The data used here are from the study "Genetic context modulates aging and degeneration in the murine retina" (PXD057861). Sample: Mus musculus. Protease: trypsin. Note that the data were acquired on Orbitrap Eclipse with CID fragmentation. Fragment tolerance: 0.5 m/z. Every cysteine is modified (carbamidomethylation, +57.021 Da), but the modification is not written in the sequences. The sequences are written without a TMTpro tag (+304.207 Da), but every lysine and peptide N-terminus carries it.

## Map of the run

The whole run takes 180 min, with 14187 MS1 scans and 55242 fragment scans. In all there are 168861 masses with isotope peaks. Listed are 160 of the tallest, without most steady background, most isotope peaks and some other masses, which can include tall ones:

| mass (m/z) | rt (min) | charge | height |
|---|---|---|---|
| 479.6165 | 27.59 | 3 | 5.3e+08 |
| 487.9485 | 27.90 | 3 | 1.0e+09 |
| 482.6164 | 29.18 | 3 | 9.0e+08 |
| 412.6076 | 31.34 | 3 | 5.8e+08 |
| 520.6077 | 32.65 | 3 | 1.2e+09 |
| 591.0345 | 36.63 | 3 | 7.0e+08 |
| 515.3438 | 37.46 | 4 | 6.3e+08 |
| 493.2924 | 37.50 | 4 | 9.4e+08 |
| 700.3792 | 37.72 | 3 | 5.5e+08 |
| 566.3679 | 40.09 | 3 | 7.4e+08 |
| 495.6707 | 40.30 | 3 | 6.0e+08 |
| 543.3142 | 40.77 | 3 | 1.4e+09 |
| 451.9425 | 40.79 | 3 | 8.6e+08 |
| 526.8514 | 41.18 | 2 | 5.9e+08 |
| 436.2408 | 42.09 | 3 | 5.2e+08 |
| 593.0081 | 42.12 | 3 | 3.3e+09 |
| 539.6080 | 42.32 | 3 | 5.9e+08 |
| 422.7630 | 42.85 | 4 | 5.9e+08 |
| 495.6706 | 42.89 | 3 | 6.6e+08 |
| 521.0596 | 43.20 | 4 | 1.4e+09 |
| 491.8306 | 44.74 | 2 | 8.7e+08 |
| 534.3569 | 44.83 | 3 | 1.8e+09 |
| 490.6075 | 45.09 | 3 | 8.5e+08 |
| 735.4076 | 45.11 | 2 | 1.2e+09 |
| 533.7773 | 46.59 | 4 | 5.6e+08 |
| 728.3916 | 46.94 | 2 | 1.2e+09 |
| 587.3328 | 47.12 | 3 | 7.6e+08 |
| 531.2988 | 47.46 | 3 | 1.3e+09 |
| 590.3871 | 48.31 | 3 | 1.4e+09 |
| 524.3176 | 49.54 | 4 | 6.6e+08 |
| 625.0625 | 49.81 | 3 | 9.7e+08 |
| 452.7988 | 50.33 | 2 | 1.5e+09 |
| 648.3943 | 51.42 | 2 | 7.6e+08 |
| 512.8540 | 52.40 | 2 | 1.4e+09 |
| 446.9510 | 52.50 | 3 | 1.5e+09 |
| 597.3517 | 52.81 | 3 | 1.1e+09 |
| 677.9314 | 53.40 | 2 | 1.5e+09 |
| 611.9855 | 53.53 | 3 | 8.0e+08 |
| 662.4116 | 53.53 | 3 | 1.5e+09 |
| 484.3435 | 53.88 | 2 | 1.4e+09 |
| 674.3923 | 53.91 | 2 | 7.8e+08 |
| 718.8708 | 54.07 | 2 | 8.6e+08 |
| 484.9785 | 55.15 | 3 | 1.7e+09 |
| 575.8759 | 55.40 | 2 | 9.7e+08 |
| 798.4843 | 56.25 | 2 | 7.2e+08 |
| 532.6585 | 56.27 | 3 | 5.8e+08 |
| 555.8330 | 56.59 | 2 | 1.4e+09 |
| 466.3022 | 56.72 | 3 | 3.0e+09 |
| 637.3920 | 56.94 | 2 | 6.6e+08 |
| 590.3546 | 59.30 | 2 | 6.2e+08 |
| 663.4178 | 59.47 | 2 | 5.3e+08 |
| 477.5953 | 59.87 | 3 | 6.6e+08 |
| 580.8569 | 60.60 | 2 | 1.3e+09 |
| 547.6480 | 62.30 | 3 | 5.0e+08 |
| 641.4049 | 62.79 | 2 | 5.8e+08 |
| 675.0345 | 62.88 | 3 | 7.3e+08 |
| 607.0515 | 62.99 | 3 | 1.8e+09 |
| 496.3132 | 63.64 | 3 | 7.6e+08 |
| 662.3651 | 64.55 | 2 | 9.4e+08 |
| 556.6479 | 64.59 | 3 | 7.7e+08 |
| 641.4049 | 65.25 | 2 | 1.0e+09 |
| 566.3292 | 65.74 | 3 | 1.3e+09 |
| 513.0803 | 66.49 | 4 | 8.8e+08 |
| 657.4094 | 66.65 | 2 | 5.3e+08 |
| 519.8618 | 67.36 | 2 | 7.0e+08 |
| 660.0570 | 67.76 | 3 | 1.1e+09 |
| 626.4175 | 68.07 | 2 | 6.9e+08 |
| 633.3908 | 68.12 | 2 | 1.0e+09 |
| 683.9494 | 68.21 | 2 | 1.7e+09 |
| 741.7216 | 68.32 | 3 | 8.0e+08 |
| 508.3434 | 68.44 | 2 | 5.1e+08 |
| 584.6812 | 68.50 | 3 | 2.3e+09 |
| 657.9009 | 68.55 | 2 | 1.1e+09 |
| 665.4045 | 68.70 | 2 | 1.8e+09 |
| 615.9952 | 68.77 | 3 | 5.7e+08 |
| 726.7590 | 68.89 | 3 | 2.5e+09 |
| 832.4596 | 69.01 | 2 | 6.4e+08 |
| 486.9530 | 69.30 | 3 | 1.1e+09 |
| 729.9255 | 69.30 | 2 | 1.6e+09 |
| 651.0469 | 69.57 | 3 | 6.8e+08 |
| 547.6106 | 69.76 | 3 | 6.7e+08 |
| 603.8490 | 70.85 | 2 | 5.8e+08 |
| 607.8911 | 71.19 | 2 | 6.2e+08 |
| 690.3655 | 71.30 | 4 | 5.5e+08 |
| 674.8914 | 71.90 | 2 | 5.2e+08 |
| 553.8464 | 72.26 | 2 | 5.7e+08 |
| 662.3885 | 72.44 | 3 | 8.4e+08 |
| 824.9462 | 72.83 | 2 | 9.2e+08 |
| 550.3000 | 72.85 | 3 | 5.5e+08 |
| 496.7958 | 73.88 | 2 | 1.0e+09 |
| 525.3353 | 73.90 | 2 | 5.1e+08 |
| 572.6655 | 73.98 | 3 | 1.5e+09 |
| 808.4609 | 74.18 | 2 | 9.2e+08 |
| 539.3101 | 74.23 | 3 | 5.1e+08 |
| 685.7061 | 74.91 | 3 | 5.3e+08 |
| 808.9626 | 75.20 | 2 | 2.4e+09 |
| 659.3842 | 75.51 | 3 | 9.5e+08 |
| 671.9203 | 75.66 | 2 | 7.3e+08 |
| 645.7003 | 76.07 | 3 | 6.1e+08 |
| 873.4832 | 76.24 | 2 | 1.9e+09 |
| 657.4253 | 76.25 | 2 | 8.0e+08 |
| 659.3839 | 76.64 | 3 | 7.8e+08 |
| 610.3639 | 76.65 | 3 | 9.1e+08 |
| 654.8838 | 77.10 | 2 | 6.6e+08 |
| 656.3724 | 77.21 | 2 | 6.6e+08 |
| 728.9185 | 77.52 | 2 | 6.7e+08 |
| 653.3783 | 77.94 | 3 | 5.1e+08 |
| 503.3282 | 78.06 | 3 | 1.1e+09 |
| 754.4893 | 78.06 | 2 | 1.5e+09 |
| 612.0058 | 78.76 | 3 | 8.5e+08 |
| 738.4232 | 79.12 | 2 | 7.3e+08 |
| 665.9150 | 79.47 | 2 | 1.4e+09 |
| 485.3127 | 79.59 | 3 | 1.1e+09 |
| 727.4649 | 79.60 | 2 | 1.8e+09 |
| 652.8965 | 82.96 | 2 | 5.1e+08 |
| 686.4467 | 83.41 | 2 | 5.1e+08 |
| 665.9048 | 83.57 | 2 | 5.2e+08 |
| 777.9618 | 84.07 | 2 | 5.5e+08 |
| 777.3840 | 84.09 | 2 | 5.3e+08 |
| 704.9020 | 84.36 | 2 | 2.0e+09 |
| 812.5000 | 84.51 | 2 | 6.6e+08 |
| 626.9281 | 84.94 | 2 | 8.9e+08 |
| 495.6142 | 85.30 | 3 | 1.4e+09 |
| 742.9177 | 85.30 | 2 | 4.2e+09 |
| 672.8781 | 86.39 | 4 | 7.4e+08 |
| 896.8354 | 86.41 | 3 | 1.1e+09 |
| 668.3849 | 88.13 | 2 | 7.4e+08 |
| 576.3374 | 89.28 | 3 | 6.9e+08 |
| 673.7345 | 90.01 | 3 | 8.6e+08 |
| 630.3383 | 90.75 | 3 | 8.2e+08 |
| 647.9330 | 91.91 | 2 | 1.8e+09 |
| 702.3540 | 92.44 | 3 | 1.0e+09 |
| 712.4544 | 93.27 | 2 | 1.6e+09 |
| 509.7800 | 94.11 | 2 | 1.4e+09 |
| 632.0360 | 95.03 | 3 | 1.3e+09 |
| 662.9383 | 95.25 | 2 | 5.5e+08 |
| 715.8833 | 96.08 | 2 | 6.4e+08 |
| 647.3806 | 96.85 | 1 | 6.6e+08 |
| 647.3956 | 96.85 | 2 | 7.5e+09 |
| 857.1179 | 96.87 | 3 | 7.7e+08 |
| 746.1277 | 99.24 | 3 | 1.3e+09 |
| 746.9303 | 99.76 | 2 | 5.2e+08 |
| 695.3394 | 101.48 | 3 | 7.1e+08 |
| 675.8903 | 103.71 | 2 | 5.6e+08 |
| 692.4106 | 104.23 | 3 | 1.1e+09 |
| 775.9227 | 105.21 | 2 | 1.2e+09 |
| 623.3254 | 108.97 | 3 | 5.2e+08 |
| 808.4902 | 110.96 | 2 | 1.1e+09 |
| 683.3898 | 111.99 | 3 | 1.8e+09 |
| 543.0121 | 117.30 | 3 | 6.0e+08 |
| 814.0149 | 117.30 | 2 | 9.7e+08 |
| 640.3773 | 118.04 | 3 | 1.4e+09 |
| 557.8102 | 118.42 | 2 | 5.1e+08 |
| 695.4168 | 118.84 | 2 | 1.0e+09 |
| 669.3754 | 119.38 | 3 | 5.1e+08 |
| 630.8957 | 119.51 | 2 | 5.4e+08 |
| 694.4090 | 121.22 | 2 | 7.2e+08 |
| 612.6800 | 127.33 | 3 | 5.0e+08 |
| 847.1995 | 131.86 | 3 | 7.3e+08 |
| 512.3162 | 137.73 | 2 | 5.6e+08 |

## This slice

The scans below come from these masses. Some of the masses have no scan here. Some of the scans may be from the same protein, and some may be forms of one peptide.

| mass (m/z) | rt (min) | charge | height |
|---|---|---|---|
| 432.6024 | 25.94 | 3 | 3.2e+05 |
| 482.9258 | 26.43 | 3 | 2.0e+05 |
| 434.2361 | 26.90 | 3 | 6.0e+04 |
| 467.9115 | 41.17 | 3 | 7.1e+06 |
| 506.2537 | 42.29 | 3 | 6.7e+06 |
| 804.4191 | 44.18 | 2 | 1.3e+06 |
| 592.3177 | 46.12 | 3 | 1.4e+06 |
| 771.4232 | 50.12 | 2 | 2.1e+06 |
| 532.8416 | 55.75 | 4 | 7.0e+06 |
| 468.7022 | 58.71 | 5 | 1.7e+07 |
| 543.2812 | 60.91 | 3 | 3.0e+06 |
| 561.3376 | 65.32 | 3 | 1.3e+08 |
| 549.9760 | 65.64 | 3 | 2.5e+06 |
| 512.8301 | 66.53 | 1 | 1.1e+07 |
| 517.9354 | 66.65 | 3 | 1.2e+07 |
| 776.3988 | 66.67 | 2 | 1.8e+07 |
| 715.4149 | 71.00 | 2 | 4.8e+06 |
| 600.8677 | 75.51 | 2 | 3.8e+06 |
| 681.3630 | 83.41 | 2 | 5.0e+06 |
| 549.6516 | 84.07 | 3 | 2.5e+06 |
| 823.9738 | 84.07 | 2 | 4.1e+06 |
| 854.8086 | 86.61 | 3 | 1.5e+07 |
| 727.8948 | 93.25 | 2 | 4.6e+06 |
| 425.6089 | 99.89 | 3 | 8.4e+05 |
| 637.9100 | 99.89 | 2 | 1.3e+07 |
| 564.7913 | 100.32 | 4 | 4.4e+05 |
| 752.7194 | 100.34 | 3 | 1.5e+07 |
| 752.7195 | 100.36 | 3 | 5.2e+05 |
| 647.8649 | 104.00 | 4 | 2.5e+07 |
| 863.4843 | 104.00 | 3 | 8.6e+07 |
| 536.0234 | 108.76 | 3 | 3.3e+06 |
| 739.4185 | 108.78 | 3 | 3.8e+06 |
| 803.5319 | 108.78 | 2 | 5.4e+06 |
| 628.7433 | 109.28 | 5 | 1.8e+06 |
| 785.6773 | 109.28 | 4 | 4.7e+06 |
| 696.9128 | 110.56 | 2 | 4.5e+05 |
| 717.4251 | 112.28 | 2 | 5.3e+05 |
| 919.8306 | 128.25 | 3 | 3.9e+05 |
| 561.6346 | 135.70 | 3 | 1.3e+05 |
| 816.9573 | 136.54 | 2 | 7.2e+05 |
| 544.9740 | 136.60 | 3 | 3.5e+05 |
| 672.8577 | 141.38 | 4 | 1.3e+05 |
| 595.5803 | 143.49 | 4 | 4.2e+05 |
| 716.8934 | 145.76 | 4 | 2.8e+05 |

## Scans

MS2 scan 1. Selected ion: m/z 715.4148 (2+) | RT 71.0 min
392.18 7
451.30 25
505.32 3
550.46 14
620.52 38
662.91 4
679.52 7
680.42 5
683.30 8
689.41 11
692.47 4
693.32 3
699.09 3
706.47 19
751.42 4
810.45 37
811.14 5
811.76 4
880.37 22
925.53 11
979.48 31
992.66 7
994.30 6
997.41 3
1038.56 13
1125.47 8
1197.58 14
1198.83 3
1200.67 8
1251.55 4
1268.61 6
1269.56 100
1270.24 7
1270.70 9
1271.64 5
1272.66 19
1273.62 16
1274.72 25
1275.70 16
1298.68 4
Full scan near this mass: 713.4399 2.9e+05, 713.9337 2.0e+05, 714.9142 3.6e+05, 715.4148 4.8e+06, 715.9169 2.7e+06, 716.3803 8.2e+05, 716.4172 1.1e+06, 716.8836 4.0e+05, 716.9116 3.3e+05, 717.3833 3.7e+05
Peak labels:
392.18: b1
451.30: y1
505.32: b2
550.46: y2
620.52: b3
679.52: y3
706.47: precursor-H2O++
751.42: b4
810.45: y4
880.37: b5
925.53: y5
979.48: b6
1038.56: y6
Proposed peptides:
1. SLDMEVK - very strong, 99%
From: Endophilin-A1 (Sh3gl2, Q62420)

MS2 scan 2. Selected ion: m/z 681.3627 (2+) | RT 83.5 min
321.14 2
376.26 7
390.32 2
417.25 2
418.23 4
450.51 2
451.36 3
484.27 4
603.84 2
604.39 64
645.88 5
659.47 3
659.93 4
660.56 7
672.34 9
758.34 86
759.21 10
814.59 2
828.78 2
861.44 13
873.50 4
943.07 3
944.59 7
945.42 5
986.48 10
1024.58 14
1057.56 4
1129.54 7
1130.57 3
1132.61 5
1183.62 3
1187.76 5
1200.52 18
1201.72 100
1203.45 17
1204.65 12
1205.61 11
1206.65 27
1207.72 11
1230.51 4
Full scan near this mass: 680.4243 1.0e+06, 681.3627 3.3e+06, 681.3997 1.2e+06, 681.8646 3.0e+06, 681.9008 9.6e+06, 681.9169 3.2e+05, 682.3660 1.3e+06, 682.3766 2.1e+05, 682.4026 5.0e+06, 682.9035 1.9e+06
Peak labels:
321.14: y2-NH3
376.26: b1
484.27: y3-NH3
604.39: b3
672.34: precursor-H2O++
758.34: y5
759.21: y5 isotope
861.44: b5
873.50: y6
986.48: y7
1024.58: b6
1187.76: b7
Proposed peptides:
1. AIDWAYYR - very strong, 99%
From: ATP synthase peripheral stalk subunit d, mitochondrial (Atp5pd, Q9DCX2)

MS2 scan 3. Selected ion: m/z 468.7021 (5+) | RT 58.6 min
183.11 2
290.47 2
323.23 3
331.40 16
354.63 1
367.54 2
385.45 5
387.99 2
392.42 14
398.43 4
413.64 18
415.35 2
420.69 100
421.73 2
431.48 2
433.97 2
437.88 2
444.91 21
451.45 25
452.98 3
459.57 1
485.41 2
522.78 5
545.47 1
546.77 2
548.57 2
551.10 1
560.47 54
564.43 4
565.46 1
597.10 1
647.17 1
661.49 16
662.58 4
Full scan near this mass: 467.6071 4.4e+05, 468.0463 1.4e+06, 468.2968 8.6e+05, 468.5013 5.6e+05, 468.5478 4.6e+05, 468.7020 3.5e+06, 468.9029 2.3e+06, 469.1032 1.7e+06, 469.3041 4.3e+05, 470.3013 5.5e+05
Peak labels:
331.40: b4++
451.45: y1
560.47: b3
564.43: y2
565.46: y2 isotope
661.49: b4
662.58: b4 isotope
Proposed peptides:
1. AALTLTPSAVNKIK - weak, 40%
From: Iron-sulfur cluster assembly 1 homolog, mitochondrial (Isca1, Q9D924), if the peptide is right

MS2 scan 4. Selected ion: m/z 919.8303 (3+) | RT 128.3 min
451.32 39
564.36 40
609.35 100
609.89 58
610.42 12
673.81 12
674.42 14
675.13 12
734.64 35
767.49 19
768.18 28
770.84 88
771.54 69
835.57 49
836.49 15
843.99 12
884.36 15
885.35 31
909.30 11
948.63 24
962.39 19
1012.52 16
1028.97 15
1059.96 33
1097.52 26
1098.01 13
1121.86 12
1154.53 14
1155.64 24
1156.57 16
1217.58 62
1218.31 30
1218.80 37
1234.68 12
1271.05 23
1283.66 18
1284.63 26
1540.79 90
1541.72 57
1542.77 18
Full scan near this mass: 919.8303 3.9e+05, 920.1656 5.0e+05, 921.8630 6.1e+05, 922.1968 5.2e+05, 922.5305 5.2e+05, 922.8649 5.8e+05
Peak labels:
451.32: y1
564.36: y2
609.35: y9++
673.81: y10++
734.64: y4
767.49: b3
770.84: b9++
835.57: y5
836.49: y5 isotope
948.63: y6
962.39: b13++
1012.52: b14++
1097.52: b16++
1154.53: b17++
1155.64: b6
1156.57: b6 isotope
1283.66: b7
1540.79: b9
1541.72: b9 isotope
Proposed peptides:
1. LWYCDLQQEPN[+0.9840]GITGILK - strong, 90%
From: Prolyl endopeptidase (Prep, Q9QUR6)

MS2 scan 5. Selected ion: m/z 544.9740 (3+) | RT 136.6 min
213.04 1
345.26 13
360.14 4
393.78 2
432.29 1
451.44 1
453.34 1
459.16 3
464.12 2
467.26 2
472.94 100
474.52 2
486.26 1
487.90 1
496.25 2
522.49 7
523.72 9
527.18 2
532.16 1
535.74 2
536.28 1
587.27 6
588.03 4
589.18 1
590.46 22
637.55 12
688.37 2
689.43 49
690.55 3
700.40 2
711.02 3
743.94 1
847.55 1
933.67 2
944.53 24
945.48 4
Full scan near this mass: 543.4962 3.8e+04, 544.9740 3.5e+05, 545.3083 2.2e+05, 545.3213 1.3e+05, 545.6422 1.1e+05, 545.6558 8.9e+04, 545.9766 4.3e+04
Peak labels:
345.26: b4++
360.14: y3
393.78: b5++
459.16: y4
472.94: y8++
522.49: y9++
523.72: b7++
587.27: y5
590.46: b3
637.55: b9++
689.43: b4
690.55: b4 isotope
700.40: y6
711.02: b10++
944.53: y8
945.48: y8 isotope
Proposed peptides:
1. DGIVPFLQVFGH - very strong, 99%
From: Solute carrier family 12 member 5 (Slc12a5, Q91V14)

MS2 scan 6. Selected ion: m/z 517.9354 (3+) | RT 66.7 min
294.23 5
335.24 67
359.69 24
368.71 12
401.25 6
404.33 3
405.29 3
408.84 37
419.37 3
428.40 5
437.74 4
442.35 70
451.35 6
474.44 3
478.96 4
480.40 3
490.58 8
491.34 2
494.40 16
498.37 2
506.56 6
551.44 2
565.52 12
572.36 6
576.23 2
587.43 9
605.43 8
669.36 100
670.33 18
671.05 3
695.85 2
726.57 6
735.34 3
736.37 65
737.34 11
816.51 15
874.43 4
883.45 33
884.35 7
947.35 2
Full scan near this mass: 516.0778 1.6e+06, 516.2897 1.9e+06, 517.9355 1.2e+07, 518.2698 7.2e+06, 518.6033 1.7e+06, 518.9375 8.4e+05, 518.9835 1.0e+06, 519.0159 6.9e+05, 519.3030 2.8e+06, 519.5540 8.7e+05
Peak labels:
335.24: y6++
368.71: b4++
401.25: y3
408.84: y7++
419.37: b1
442.35: b5++
474.44: y8++
490.58: b6++ or a2
572.36: y5
587.43: b3-H2O
605.43: b3
669.36: y6
670.33: y6 isotope
736.37: b4
737.34: b4 isotope
816.51: y7
883.45: b5
884.35: b5 isotope
947.35: y8
Proposed peptides:
1. NVSMFPGNPER - very strong, 99%
From: Solute carrier family 12 member 5 (Slc12a5, Q91V14)

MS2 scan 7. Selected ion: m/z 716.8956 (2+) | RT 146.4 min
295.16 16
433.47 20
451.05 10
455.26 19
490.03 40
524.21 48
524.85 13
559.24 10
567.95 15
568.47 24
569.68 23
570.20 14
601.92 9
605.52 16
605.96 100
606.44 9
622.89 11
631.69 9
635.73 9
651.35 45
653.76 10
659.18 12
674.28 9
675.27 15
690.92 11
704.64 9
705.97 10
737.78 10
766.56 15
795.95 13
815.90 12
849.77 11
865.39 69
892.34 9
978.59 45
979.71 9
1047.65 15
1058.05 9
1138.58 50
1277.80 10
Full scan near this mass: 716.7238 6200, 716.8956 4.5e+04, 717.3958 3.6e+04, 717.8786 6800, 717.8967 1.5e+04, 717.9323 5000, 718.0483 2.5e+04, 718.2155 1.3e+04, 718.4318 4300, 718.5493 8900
Peak labels:
295.16: y2
455.26: y3
568.47: y4
766.56: b4
865.39: b5
978.59: b6
979.71: b6 isotope
1138.58: b7
Proposed peptides:
1. SNFLVLCYL - very strong, 99%
From: Prolyl endopeptidase (Prep, Q9QUR6)

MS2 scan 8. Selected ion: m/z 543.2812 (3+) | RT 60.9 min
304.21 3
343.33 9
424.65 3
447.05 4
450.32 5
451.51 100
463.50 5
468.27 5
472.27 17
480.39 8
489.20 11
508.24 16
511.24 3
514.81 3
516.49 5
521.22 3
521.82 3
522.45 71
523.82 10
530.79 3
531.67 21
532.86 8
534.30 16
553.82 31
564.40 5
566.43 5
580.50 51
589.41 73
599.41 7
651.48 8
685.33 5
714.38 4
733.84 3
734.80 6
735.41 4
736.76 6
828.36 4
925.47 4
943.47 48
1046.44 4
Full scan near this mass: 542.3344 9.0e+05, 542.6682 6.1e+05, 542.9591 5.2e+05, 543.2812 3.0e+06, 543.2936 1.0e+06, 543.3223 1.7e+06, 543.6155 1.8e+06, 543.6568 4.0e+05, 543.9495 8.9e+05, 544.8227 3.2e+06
Peak labels:
343.33: y3++
451.51: y1
468.27: b1
472.27: b5++
522.45: y2
553.82: b6++
580.50: b7-H2O++
589.41: b7++
599.41: b2
714.38: b3
828.36: b4
925.47: b5-H2O
943.47: b5
Proposed peptides:
1. YMDNDYAK - very strong, 99%
From: Gamma-soluble NSF attachment protein (Napg, Q9CWZ7)

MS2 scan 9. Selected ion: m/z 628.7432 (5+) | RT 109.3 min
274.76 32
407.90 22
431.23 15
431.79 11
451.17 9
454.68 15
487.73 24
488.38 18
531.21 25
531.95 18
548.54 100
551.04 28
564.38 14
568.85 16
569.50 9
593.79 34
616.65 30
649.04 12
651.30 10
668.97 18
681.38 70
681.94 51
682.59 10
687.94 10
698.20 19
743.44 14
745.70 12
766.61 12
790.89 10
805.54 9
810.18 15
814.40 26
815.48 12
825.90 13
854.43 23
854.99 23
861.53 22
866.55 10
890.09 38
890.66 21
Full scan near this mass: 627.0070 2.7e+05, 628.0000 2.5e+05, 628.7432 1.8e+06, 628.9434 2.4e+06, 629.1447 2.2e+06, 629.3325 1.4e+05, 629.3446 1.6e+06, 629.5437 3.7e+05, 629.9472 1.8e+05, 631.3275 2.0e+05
Peak labels:
274.76: y2++
548.54: y2
564.38: b2
651.30: b3
681.38: y12++
745.70: y14++
825.90: b13++
854.43: b14++
861.53: b5
890.09: b15++
Proposed peptides:
1. VCSPIISGLYQGAGAPGAGGFGAQAPK - strong, 90%
From: Heat shock 70 kDa protein 1A (Hspa1a, Q61696)

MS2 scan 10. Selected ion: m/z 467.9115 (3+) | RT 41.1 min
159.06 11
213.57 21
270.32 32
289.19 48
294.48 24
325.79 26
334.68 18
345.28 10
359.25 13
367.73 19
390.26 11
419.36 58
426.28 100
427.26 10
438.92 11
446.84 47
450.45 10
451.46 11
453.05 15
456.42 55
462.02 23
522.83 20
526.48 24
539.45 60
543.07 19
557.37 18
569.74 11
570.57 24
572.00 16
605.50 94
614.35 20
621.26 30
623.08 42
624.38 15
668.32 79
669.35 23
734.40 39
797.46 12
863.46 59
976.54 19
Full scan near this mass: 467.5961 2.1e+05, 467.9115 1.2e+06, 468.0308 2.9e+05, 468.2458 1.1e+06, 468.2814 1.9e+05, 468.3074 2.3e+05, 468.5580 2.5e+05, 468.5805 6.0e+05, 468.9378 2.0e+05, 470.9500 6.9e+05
Peak labels:
159.06: Imm-W
213.57: y3++
270.32: y4++
289.19: y2
325.79: y5-H2O++
334.68: y5++
367.73: b3++
390.26: y6-H2O++
419.36: b1
426.28: y3
427.26: y3 isotope
462.02: precursor-H2O+++
539.45: y4
557.37: b6++
605.50: b2 or b7-H2O++
614.35: b7++
668.32: y5
669.35: y5 isotope
734.40: b3
797.46: y6
863.46: b4
976.54: b5
Proposed peptides:
1. NWEELHNR - very strong, 99%
From: Puromycin-sensitive aminopeptidase (Npepps, Q11011)

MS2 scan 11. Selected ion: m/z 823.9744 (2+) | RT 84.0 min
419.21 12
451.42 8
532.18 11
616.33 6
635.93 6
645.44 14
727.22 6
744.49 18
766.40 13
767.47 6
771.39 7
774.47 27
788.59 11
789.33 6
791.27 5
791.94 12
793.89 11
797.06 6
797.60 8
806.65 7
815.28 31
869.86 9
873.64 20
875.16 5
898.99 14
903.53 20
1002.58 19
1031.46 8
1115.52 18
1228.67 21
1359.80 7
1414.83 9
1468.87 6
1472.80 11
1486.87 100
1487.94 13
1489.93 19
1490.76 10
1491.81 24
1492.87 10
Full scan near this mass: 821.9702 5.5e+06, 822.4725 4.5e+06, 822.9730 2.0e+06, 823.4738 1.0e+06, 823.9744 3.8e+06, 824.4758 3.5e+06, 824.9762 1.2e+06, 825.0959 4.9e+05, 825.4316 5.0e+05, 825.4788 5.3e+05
Peak labels:
419.21: b1
616.33: y6
645.44: b3
744.49: y7
774.47: b4
815.28: precursor-H2O++
873.64: y8
903.53: b5
1002.58: y9
1031.46: b6
1115.52: y10
1228.67: y11
1359.80: b10
1472.80: b11
Proposed peptides:
1. NLLEEQGSIALR - very strong, 99%
From: Spectrin alpha chain, non-erythrocytic 1 (Sptan1, P16546)

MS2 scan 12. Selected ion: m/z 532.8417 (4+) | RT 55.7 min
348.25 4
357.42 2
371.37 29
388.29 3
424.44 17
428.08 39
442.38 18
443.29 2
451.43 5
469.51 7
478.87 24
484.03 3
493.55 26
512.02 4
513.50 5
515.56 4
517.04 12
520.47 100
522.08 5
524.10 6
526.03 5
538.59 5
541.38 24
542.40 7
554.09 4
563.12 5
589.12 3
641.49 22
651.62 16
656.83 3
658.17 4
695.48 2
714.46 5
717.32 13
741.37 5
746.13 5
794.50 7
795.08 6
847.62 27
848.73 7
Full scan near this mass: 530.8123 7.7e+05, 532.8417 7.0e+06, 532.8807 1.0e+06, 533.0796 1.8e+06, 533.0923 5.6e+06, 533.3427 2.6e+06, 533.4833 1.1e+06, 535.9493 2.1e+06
Peak labels:
424.44: y5++
442.38: b1
443.29: b1 isotope
451.43: y1
478.87: y8+++
493.55: b9+++
513.50: a2
520.47: y2-H2O
541.38: b2
542.40: b2 isotope
641.49: b7++
651.62: y3
695.48: b4
717.32: y8++
746.13: y9++
847.62: y5
848.73: y5 isotope
Proposed peptides:
1. HVPGPGKPVLSK - very strong, 99%
From: APC membrane recruitment protein 2 (Amer2, Q8CCJ4)

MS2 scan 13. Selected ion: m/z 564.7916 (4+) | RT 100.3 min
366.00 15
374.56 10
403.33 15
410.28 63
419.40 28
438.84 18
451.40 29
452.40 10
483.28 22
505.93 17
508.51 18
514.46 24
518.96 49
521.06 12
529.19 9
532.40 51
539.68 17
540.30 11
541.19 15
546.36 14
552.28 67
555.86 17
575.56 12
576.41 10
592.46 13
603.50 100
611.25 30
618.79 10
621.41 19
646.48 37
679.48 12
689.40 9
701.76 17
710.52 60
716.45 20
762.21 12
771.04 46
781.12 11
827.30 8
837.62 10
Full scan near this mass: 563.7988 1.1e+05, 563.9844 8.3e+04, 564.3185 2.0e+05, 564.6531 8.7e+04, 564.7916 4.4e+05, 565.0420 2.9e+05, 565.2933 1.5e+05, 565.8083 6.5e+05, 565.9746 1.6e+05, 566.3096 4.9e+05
Peak labels:
403.33: y3
451.40: a2
532.40: y4
592.46: b3
603.50: y5
611.25: y10++
646.48: y11++
679.48: b4
710.52: y12++
716.45: y6
771.04: b12++
837.62: b6
Proposed peptides:
1. SSLSSAQADFNQLAELDR - very strong, 99%
From: Spectrin alpha chain, non-erythrocytic 1 (Sptan1, P16546)

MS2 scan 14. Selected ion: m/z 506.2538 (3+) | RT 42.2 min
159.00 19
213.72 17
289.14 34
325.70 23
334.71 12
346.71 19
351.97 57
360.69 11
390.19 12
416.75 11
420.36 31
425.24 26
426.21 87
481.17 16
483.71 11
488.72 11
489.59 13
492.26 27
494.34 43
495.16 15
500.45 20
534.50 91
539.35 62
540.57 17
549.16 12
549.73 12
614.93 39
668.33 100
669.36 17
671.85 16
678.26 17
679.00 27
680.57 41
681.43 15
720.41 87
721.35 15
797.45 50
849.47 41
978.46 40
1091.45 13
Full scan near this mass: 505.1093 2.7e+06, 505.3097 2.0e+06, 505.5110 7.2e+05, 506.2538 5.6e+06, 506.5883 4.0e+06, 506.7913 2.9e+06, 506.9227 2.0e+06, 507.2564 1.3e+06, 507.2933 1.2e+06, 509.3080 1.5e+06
Compared with scan 10, this peptide measures about 115.03 Da heavier. Shared peaks include that scan's y2, y3, y3++, y4, y5, y5++ and y6. Moved by the same mass, divided by the ion's charge: scan 10's b3 to 849.47 (b4 here), b3++ to 425.24 (b4++ here), b4 to 978.46 (b5 here), b5 to 1091.45 (b6 here), b6++ to 614.93 (b7++ here).
Peak labels:
159.00: Imm-W
213.72: y3++
289.14: y2
325.70: y5-H2O++
334.71: y5++
360.69: b3++ or y8-H2O+++
390.19: y6-H2O++
420.36: b1
425.24: b4++
426.21: y3
489.59: b5++
492.26: y7++
500.45: precursor-H2O+++
539.35: y4
549.73: y8++
614.93: b7++
668.33: y5
669.36: y5 isotope
671.85: b8++
720.41: b3
721.35: b3 isotope
797.45: y6
849.47: b4
978.46: b5
1091.45: b6
Proposed peptides:
1. DNWEELHNR - very strong, 99%
From: Puromycin-sensitive aminopeptidase (Npepps, Q11011)

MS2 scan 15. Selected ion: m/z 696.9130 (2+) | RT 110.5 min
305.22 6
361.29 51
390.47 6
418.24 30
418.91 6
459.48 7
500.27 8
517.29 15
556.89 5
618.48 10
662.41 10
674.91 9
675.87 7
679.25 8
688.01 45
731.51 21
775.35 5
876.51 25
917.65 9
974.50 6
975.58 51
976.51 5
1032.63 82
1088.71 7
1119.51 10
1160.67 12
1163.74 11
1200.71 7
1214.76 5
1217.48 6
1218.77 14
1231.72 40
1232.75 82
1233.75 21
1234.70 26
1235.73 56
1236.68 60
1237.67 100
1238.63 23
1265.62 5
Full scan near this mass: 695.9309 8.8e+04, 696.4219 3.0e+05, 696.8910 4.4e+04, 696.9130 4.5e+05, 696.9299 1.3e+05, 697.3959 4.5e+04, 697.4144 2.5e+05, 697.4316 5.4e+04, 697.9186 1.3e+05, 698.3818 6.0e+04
Peak labels:
361.29: y3
390.47: a1
418.24: b1
517.29: b2
618.48: b3
662.41: y5
688.01: precursor-H2O++
731.51: b4
775.35: y6
876.51: y7
917.65: b5
975.58: y8
976.51: y8 isotope
1032.63: b6
1200.71: b8-H2O
1218.77: b8
Proposed peptides:
1. LVTLWDSVR - very strong, 99%
From: Isoform 4 of Disks large homolog 2 (Dlg2, Q91XM9-4) (or a close relative)

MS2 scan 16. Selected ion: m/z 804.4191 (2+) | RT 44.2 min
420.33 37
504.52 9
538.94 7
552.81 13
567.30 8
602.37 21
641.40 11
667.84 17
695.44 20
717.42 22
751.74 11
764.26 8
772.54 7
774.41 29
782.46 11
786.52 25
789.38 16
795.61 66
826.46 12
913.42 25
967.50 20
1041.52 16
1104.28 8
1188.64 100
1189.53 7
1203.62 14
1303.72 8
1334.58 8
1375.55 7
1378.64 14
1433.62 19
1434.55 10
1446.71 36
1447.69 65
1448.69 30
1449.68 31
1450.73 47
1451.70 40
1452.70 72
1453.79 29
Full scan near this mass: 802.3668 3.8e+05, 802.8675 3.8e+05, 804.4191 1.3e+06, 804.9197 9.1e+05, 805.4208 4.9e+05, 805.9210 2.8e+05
Peak labels:
420.33: b1
552.81: b7++
567.30: b2
602.37: b8++
641.40: y5
667.84: b9++
695.44: b3
717.42: b10++
764.26: b4-H2O
782.46: b4
795.61: precursor-H2O++
826.46: y7
913.42: y8
967.50: b6
1041.52: y9
1188.64: y10
1189.53: y10 isotope
1203.62: b8
1334.58: b9
1433.62: b10
1434.55: b10 isotope
Proposed peptides:
1. DFQSGQHVMVR - very strong, 99%
From: Vesicle-fusing ATPase (Nsf, P46460)

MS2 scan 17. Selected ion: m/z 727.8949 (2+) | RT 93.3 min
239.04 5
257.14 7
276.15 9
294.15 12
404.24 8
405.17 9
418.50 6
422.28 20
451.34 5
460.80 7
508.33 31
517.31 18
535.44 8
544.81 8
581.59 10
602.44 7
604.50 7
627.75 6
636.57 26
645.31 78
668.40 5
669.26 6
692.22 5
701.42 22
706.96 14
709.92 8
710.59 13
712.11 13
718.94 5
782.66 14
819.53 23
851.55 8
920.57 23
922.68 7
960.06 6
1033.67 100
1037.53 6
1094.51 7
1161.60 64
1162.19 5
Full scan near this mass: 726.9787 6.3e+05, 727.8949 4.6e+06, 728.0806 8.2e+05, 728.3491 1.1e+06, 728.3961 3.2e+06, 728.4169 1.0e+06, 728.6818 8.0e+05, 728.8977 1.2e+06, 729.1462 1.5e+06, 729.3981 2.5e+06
Peak labels:
276.15: y2-H2O
294.15: y2
404.24: y3-H2O
405.17: y3-NH3
418.50: b1
422.28: y3
517.31: y4-H2O
535.44: y4
604.50: b3
636.57: y5
718.94: precursor-H2O++
819.53: b5
851.55: y7
920.57: b6
1033.67: b7
1037.53: y9
1161.60: b8
Proposed peptides:
1. LGESQTLQQF - very strong, 99%
From: Spectrin alpha chain, non-erythrocytic 1 (Sptan1, P16546)

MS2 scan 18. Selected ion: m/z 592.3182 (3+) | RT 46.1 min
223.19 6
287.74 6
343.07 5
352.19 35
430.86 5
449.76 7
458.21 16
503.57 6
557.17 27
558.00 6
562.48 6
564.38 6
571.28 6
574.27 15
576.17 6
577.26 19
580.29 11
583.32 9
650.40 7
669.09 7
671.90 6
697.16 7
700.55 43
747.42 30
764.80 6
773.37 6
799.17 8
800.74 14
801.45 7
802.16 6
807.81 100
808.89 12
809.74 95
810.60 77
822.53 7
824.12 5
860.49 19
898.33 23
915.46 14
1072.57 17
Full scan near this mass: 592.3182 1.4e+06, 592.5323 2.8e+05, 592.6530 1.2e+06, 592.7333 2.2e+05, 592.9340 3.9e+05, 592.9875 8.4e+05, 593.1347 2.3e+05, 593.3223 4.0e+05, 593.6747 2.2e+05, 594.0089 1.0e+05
Peak labels:
223.19: y3++
287.74: y4++
352.19: y5++
430.86: b6++
458.21: y7++
557.17: y4-NH3
558.00: y4-NH3 isotope
574.27: y4
577.26: b3
747.42: b5
800.74: b12++
860.49: b6
898.33: y7-NH3
915.46: y7
1072.57: b8
Proposed peptides:
1. SGQLGLPDEENRR - very strong, 99%
From: Secretogranin-2 (Scg2, Q03517)

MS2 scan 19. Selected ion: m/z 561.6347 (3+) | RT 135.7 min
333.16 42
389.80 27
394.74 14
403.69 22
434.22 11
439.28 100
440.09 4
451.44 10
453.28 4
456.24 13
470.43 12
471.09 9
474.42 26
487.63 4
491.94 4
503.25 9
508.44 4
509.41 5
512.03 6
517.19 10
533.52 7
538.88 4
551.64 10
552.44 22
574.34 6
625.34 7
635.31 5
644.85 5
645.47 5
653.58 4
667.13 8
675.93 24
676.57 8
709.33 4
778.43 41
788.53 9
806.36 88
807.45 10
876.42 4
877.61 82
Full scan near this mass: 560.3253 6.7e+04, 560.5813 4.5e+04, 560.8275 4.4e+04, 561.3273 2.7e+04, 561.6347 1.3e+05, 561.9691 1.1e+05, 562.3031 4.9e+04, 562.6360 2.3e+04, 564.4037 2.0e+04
Peak labels:
333.16: y3
389.80: b5++
434.22: y4
439.28: b6++
574.34: b3
625.34: b10++
675.93: b11++
709.33: y7
778.43: b5
806.36: y8
807.45: y8 isotope
877.61: b6
Proposed peptides:
1. GVLFGVPGAFTPGC - strong, 90%
From: Peroxiredoxin-5, mitochondrial (Prdx5, P99029)

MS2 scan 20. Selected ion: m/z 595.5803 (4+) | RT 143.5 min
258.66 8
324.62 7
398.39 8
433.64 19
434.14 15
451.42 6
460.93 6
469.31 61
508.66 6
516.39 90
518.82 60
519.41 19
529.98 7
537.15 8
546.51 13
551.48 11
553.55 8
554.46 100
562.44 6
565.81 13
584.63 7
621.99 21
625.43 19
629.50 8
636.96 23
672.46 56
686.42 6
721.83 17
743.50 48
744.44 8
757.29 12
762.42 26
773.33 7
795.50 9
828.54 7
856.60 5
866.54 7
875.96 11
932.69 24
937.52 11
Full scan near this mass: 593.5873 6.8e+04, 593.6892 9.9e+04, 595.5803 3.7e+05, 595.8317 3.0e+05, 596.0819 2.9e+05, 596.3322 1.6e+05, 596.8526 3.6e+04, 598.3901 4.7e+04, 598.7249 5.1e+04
Peak labels:
258.66: y4++
398.39: b4++
469.31: b6++
516.39: y4
551.48: b2
554.46: b8++
565.81: y9++
625.43: b10++
629.50: y5
636.96: y11++
672.46: y12++
721.83: y13++
743.50: y6
744.44: y6 isotope
757.29: y14++
762.42: b12++
795.50: b4
856.60: y7
875.96: b14++
932.69: b15++
937.52: b6
Proposed peptides:
1. FVPFAAVAAANCINIPLMR - very strong, 99%
From: Sideroflexin-3 (Sfxn3, Q91V61) (or a close relative)

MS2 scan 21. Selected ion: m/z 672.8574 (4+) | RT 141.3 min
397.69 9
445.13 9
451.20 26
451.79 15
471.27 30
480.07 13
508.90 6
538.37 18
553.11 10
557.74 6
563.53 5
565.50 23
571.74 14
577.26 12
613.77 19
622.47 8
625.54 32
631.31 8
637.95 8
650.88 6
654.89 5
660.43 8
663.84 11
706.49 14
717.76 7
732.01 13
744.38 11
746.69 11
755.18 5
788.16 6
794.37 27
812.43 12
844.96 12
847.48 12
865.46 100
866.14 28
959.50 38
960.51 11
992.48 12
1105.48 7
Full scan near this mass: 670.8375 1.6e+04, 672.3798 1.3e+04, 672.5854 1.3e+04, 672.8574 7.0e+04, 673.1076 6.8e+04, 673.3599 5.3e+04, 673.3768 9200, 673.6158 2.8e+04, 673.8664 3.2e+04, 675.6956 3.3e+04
Peak labels:
451.20: y1
538.37: y2
613.77: b9++
625.54: y3
732.01: y10++
794.37: b5-H2O
812.43: b5
844.96: b13++
865.46: y13++
959.50: b6
960.51: b6 isotope
Proposed peptides:
1. YAGESFPGIYDALFDISSK - strong, 90%
From: Glutamate carboxypeptidase 2 (Folh1, O35409)

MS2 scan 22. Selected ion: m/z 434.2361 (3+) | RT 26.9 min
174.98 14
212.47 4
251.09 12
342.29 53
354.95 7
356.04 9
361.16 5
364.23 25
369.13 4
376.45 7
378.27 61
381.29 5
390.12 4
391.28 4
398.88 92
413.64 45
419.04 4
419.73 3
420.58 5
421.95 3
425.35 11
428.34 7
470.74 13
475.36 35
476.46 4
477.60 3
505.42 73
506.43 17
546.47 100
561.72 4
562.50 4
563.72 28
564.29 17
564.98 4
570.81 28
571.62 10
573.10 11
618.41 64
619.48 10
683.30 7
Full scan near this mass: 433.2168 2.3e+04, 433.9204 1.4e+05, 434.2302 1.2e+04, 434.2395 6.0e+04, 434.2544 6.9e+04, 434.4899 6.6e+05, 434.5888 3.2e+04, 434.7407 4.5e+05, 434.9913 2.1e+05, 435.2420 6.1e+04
Peak labels:
174.98: y1
342.29: y6++
361.16: y3
376.45: b1
378.27: b4++
398.88: y7++
413.64: b5++
470.74: b6++
475.36: y4
476.46: y4 isotope
505.42: b2
546.47: y5
563.72: b8++
618.41: b3
619.48: b3 isotope
683.30: y6
Proposed peptides:
1. AELHANADR - very strong, 99%
From: Spectrin alpha chain, non-erythrocytic 1 (Sptan1, P16546)

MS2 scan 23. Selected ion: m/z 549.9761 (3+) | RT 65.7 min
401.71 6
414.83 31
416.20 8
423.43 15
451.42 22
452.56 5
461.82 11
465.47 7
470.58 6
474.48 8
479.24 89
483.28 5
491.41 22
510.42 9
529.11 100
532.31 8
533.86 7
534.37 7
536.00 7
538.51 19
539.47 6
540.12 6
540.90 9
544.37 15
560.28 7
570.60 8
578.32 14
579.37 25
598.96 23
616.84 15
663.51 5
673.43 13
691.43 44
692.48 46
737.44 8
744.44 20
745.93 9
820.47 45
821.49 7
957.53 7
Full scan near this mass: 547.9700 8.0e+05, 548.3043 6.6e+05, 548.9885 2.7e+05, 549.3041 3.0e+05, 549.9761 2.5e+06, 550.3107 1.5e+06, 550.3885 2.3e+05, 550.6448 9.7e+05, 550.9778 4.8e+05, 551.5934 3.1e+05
Peak labels:
414.83: b5++
416.20: y3
479.24: y7++ or b6++
491.41: b2
529.11: y4
536.00: y8++
544.37: precursor-H2O+++
578.32: b3
579.37: y9++
616.84: b8++
673.43: b9++ or b4-H2O
691.43: b4
692.48: y5
737.44: b10++
820.47: y6
821.49: y6 isotope
957.53: y7
Proposed peptides:
1. ADSIHQYLLQR - very strong, 99%
From: Puromycin-sensitive aminopeptidase (Npepps, Q11011)

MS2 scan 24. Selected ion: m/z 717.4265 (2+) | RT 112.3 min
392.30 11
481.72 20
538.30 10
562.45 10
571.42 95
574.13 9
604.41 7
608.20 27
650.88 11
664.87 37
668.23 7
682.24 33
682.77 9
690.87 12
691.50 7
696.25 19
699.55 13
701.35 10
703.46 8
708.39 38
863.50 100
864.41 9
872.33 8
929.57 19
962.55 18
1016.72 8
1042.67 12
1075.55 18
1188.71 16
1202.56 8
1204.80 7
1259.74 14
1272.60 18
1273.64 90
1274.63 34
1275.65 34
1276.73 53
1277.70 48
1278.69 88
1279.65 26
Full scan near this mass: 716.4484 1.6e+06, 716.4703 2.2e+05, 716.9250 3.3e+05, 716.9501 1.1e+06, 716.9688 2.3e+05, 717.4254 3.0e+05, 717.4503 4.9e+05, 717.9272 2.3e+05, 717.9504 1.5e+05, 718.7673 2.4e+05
Peak labels:
392.30: b1
562.45: b3
571.42: y5
708.39: precursor-H2O++
863.50: b5
864.41: b5 isotope
929.57: y8
962.55: b6
1042.67: y9
1075.55: b7
1188.71: b8
1259.74: b9
Proposed peptides:
1. SLGWDVLLAR - very strong, 99%
From: Serine/threonine-protein kinase N1 (Pkn1, P70268)

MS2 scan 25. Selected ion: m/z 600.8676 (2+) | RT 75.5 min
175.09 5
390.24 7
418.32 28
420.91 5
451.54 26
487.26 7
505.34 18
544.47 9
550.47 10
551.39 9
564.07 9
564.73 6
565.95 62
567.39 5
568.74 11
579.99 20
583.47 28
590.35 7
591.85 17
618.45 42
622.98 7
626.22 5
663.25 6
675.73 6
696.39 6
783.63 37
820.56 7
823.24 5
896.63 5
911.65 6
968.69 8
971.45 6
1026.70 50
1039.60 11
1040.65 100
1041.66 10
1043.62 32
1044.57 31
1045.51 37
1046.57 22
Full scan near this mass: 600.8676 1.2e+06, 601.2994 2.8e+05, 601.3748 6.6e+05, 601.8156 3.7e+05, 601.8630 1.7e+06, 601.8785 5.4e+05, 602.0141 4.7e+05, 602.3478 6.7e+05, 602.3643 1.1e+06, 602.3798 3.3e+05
Peak labels:
175.09: y1
390.24: a1
418.32: b1
487.26: b2-H2O
505.34: b2
583.47: y5
590.35: a3
591.85: precursor-H2O++
618.45: b3
696.39: y6
783.63: y7
911.65: b6
1026.70: b7
Proposed peptides:
1. LSLPPVDR - very strong, 99%
From: Puromycin-sensitive aminopeptidase (Npepps, Q11011)

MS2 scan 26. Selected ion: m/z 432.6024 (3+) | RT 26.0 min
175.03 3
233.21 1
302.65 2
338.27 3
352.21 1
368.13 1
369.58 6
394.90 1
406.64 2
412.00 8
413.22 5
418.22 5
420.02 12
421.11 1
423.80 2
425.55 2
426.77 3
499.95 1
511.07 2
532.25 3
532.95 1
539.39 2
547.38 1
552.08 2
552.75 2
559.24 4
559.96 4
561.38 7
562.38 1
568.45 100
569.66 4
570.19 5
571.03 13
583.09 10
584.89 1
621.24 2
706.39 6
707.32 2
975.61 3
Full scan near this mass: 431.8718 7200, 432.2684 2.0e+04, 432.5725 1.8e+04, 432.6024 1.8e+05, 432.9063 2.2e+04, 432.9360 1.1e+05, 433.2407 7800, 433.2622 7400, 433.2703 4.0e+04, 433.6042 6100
Peak labels: none
Proposed peptides: no peptide assigned

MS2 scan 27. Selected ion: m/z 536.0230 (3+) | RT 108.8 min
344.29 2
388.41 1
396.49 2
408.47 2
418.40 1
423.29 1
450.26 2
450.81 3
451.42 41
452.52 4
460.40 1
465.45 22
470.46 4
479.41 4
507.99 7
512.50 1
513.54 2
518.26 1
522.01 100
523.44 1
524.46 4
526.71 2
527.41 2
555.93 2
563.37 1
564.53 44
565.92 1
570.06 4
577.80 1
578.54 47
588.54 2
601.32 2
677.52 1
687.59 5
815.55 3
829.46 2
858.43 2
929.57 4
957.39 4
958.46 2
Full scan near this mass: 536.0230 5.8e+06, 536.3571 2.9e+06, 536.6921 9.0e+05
Peak labels:
408.47: b5++
451.42: y1
452.52: y1 isotope
465.45: b6++
522.01: b7++
564.53: y2
578.54: b8++
687.59: b4
815.55: b5
929.57: b6
Proposed peptides:
1. LIGVQNLLK - very strong, 99%
From: Spectrin alpha chain, non-erythrocytic 1 (Sptan1, P16546)

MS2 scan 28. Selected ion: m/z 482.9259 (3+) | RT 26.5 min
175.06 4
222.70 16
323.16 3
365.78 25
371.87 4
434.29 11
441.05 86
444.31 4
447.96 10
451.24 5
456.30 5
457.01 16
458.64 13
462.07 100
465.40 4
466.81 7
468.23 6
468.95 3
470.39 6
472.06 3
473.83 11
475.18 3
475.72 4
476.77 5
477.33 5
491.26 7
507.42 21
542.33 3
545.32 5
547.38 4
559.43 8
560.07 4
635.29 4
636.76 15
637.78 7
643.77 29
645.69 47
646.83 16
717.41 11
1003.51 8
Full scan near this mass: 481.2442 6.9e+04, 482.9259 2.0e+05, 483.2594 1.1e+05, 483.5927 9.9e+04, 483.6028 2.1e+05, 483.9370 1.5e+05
Peak labels:
175.06: y1
222.70: y3++
365.78: y6++
434.29: b1
444.31: y3
491.26: b2
507.42: y9++
542.33: y4-NH3
559.43: y4
636.76: b9++
717.41: b4
1003.51: b7
Proposed peptides:
1. EGPEGNDIRR - very strong, 99%
From: AMP deaminase 2 (Ampd2, Q9DBT5)

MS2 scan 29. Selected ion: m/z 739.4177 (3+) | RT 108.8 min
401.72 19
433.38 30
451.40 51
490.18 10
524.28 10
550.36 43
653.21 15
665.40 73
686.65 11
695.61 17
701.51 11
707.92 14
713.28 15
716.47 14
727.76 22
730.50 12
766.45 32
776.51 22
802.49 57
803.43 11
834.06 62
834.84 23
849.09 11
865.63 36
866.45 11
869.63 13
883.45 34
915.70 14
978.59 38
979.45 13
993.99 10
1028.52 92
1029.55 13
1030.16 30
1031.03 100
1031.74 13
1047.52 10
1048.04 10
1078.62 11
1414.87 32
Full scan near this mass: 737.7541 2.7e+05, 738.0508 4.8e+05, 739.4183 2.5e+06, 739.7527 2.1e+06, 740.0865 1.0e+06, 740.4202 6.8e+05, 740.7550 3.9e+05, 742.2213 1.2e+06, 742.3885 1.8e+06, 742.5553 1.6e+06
Compared with scan 7, this peptide measures about 783.45 Da heavier. Recurring here: scan 7's b4, b5 and b6. Moved by the same mass: scan 7's y2 to 1078.62 (y6 here).
Peak labels:
401.72: y4++
433.38: y1-H2O or b5++
451.40: y1
490.18: b6++
550.36: y2
653.21: b3
665.40: y3
707.92: b9++
766.45: b4
776.51: b10++
802.49: y4
803.43: y4 isotope
834.06: b11++
865.63: b5
866.45: b5 isotope
883.45: b12++
915.70: y5
978.59: b6
979.45: b6 isotope
1078.62: y6
1414.87: b9
Proposed peptides:
1. SNFLVLCYLHDVK - very strong, 99%
From: Prolyl endopeptidase (Prep, Q9QUR6)

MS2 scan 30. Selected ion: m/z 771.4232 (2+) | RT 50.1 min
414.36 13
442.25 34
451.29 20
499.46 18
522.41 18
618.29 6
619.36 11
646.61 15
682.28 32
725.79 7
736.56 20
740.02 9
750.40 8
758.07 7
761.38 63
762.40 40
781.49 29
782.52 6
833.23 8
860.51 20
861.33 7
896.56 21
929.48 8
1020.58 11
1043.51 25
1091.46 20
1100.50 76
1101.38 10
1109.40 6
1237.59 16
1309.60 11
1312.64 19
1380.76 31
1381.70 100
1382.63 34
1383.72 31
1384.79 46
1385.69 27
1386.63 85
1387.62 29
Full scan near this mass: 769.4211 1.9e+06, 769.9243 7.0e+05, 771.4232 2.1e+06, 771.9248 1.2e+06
Peak labels:
414.36: a1
442.25: b1
451.29: y1
499.46: b2
522.41: y2
618.29: a3
646.61: b3
682.28: y3
761.38: b4
781.49: y4
782.52: y4 isotope
860.51: b5
861.33: b5 isotope
896.56: y5
1020.58: b6
1043.51: y6
1091.46: b7
1100.50: y7
1101.38: y7 isotope
Proposed peptides:
1. HGFDVCAK - very strong, 99%
From: Solute carrier family 12 member 5 (Slc12a5, Q91V14)

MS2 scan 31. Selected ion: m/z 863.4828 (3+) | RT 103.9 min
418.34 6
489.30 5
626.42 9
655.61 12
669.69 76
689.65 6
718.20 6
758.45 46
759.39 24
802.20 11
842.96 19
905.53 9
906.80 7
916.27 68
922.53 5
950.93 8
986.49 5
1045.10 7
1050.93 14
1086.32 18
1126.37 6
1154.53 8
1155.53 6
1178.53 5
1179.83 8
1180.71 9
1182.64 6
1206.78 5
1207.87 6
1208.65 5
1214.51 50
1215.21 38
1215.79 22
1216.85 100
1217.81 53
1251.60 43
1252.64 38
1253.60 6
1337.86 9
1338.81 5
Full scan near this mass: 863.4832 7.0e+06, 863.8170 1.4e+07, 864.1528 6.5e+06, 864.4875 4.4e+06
Peak labels:
418.34: b1
489.30: b2
626.42: y10++
669.69: b7++
689.65: b4
718.20: b8++
758.45: y5
759.39: y5 isotope
802.20: b10++
905.53: b6
916.27: b12++
950.93: y13++
986.49: y7
1045.10: b14++
1050.93: y15++
1086.32: y16++
1126.37: b15++
1154.53: y9
1155.53: y9 isotope
1207.87: b16++
1251.60: y10
1252.64: y10 isotope
1337.86: b7
1338.81: b7 isotope
Proposed peptides:
1. LASLSEKPPAIDWAYYR - very strong, 99%
From: ATP synthase peripheral stalk subunit d, mitochondrial (Atp5pd, Q9DCX2)

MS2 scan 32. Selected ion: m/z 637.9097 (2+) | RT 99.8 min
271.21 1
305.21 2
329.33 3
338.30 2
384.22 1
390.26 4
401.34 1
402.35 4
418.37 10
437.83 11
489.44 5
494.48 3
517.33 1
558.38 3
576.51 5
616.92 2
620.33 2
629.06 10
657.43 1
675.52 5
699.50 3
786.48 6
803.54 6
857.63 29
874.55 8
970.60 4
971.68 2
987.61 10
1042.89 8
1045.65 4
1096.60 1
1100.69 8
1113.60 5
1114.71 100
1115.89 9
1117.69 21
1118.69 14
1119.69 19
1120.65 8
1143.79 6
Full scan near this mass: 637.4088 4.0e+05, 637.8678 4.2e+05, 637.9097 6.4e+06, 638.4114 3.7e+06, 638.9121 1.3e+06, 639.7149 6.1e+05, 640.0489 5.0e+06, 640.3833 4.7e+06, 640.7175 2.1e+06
Peak labels:
390.26: a1
401.34: y3
418.37: b1
489.44: b2
558.38: b3-H2O
576.51: b3
629.06: precursor-H2O++
657.43: b4-H2O
675.52: b4
699.50: y6
803.54: b5
857.63: y8
874.55: b6
970.60: b7-NH3
971.68: b7-NH3 isotope
987.61: b7
1100.69: b8
Proposed peptides:
1. LASVQALLR - very strong, 99%
From: Spectrin alpha chain, non-erythrocytic 1 (Sptan1, P16546)

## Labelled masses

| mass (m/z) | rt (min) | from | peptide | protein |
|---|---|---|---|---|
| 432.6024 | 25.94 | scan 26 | not assigned | - |
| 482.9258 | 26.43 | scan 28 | EGPEGNDIRR | Ampd2 |
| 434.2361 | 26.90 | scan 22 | AELHANADR | Sptan1 |
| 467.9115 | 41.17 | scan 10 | NWEELHNR | Npepps |
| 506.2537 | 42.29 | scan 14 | DNWEELHNR | Npepps |
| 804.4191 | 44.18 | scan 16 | DFQSGQHVMVR | Nsf |
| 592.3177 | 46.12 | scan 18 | SGQLGLPDEENRR | Scg2 |
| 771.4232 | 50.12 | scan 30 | HGFDVCAK | Slc12a5 |
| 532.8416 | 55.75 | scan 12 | HVPGPGKPVLSK | Amer2 |
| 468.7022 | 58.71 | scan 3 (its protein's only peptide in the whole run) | AALTLTPSAVNKIK (only a guess) | Isca1, if the peptide is right (rests on one peptide) |
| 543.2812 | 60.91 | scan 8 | YMDNDYAK | Napg |
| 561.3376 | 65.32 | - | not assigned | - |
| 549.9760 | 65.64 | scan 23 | ADSIHQYLLQR | Npepps |
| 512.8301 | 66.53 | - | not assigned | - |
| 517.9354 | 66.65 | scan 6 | NVSMFPGNPER | Slc12a5 |
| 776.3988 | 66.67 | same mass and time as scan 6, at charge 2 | NVSMFPGNPER | Slc12a5 |
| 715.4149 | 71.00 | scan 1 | SLDMEVK | Sh3gl2 |
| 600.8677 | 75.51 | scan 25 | LSLPPVDR | Npepps |
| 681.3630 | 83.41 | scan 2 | AIDWAYYR | Atp5pd |
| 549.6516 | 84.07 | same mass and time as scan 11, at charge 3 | NLLEEQGSIALR | Sptan1 |
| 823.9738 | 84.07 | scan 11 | NLLEEQGSIALR | Sptan1 |
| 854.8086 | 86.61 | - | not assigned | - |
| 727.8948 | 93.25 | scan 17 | LGESQTLQQF | Sptan1 |
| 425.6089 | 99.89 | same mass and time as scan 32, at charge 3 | LASVQALLR | Sptan1 |
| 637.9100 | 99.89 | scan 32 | LASVQALLR | Sptan1 |
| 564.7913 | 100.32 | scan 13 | SSLSSAQADFNQLAELDR | Sptan1 |
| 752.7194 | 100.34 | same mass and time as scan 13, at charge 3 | SSLSSAQADFNQLAELDR | Sptan1 |
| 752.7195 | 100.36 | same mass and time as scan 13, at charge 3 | SSLSSAQADFNQLAELDR | Sptan1 |
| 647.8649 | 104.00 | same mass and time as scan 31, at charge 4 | LASLSEKPPAIDWAYYR | Atp5pd |
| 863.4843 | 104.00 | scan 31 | LASLSEKPPAIDWAYYR | Atp5pd |
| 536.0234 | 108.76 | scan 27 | LIGVQNLLK | Sptan1 |
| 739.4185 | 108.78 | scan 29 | SNFLVLCYLHDVK | Prep |
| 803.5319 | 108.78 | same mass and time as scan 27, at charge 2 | LIGVQNLLK | Sptan1 |
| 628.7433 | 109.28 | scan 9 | VCSPIISGLYQGAGAPGAGGFGAQAPK | Hspa1a |
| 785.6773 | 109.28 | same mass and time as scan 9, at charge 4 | VCSPIISGLYQGAGAPGAGGFGAQAPK | Hspa1a |
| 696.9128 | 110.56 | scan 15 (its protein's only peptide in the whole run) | LVTLWDSVR | Dlg2 (or a close relative) (rests on one peptide) |
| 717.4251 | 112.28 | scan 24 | SLGWDVLLAR | Pkn1 |
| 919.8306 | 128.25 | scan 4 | LWYCDLQQEPN[+0.9840]GITGILK | Prep |
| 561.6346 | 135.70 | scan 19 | GVLFGVPGAFTPGC | Prdx5 |
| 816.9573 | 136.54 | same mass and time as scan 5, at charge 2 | DGIVPFLQVFGH | Slc12a5 |
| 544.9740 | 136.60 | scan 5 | DGIVPFLQVFGH | Slc12a5 |
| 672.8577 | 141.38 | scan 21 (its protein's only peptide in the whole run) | YAGESFPGIYDALFDISSK | Folh1 (rests on one peptide) |
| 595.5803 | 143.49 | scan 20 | FVPFAAVAAANCINIPLMR | Sfxn3 (or a close relative) |
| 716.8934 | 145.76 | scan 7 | SNFLVLCYL | Prep |

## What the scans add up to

- Scans 2 and 31: 2 peptides of ATP synthase peripheral stalk subunit d, mitochondrial (Atp5pd, Q9DCX2). These scans cover residues 42-58 of its 161 residues.
- Scans 4, 7 and 29: 3 peptides of Prolyl endopeptidase (Prep, Q9QUR6). These scans cover residues 261-278 and 346-358 of its 710 residues.
- Scans 5, 6 and 30: 3 peptides of Solute carrier family 12 member 5 (Slc12a5, Q91V14). These scans cover residues 320-327, 539-550 and 833-843 of its 1138 residues.
- Scans 10, 14, 23 and 25: 4 peptides of Puromycin-sensitive aminopeptidase (Npepps, Q11011). These scans cover residues 609-616, 834-842 and 903-913 of its 920 residues.
- Scans 11, 13, 17, 22, 27 and 32: 6 peptides of Spectrin alpha chain, non-erythrocytic 1 (Sptan1, P16546). These scans cover residues 287-295, 816-824, 1034-1045, 1547-1556, 1597-1605 and 2138-2155 of its 2472 residues.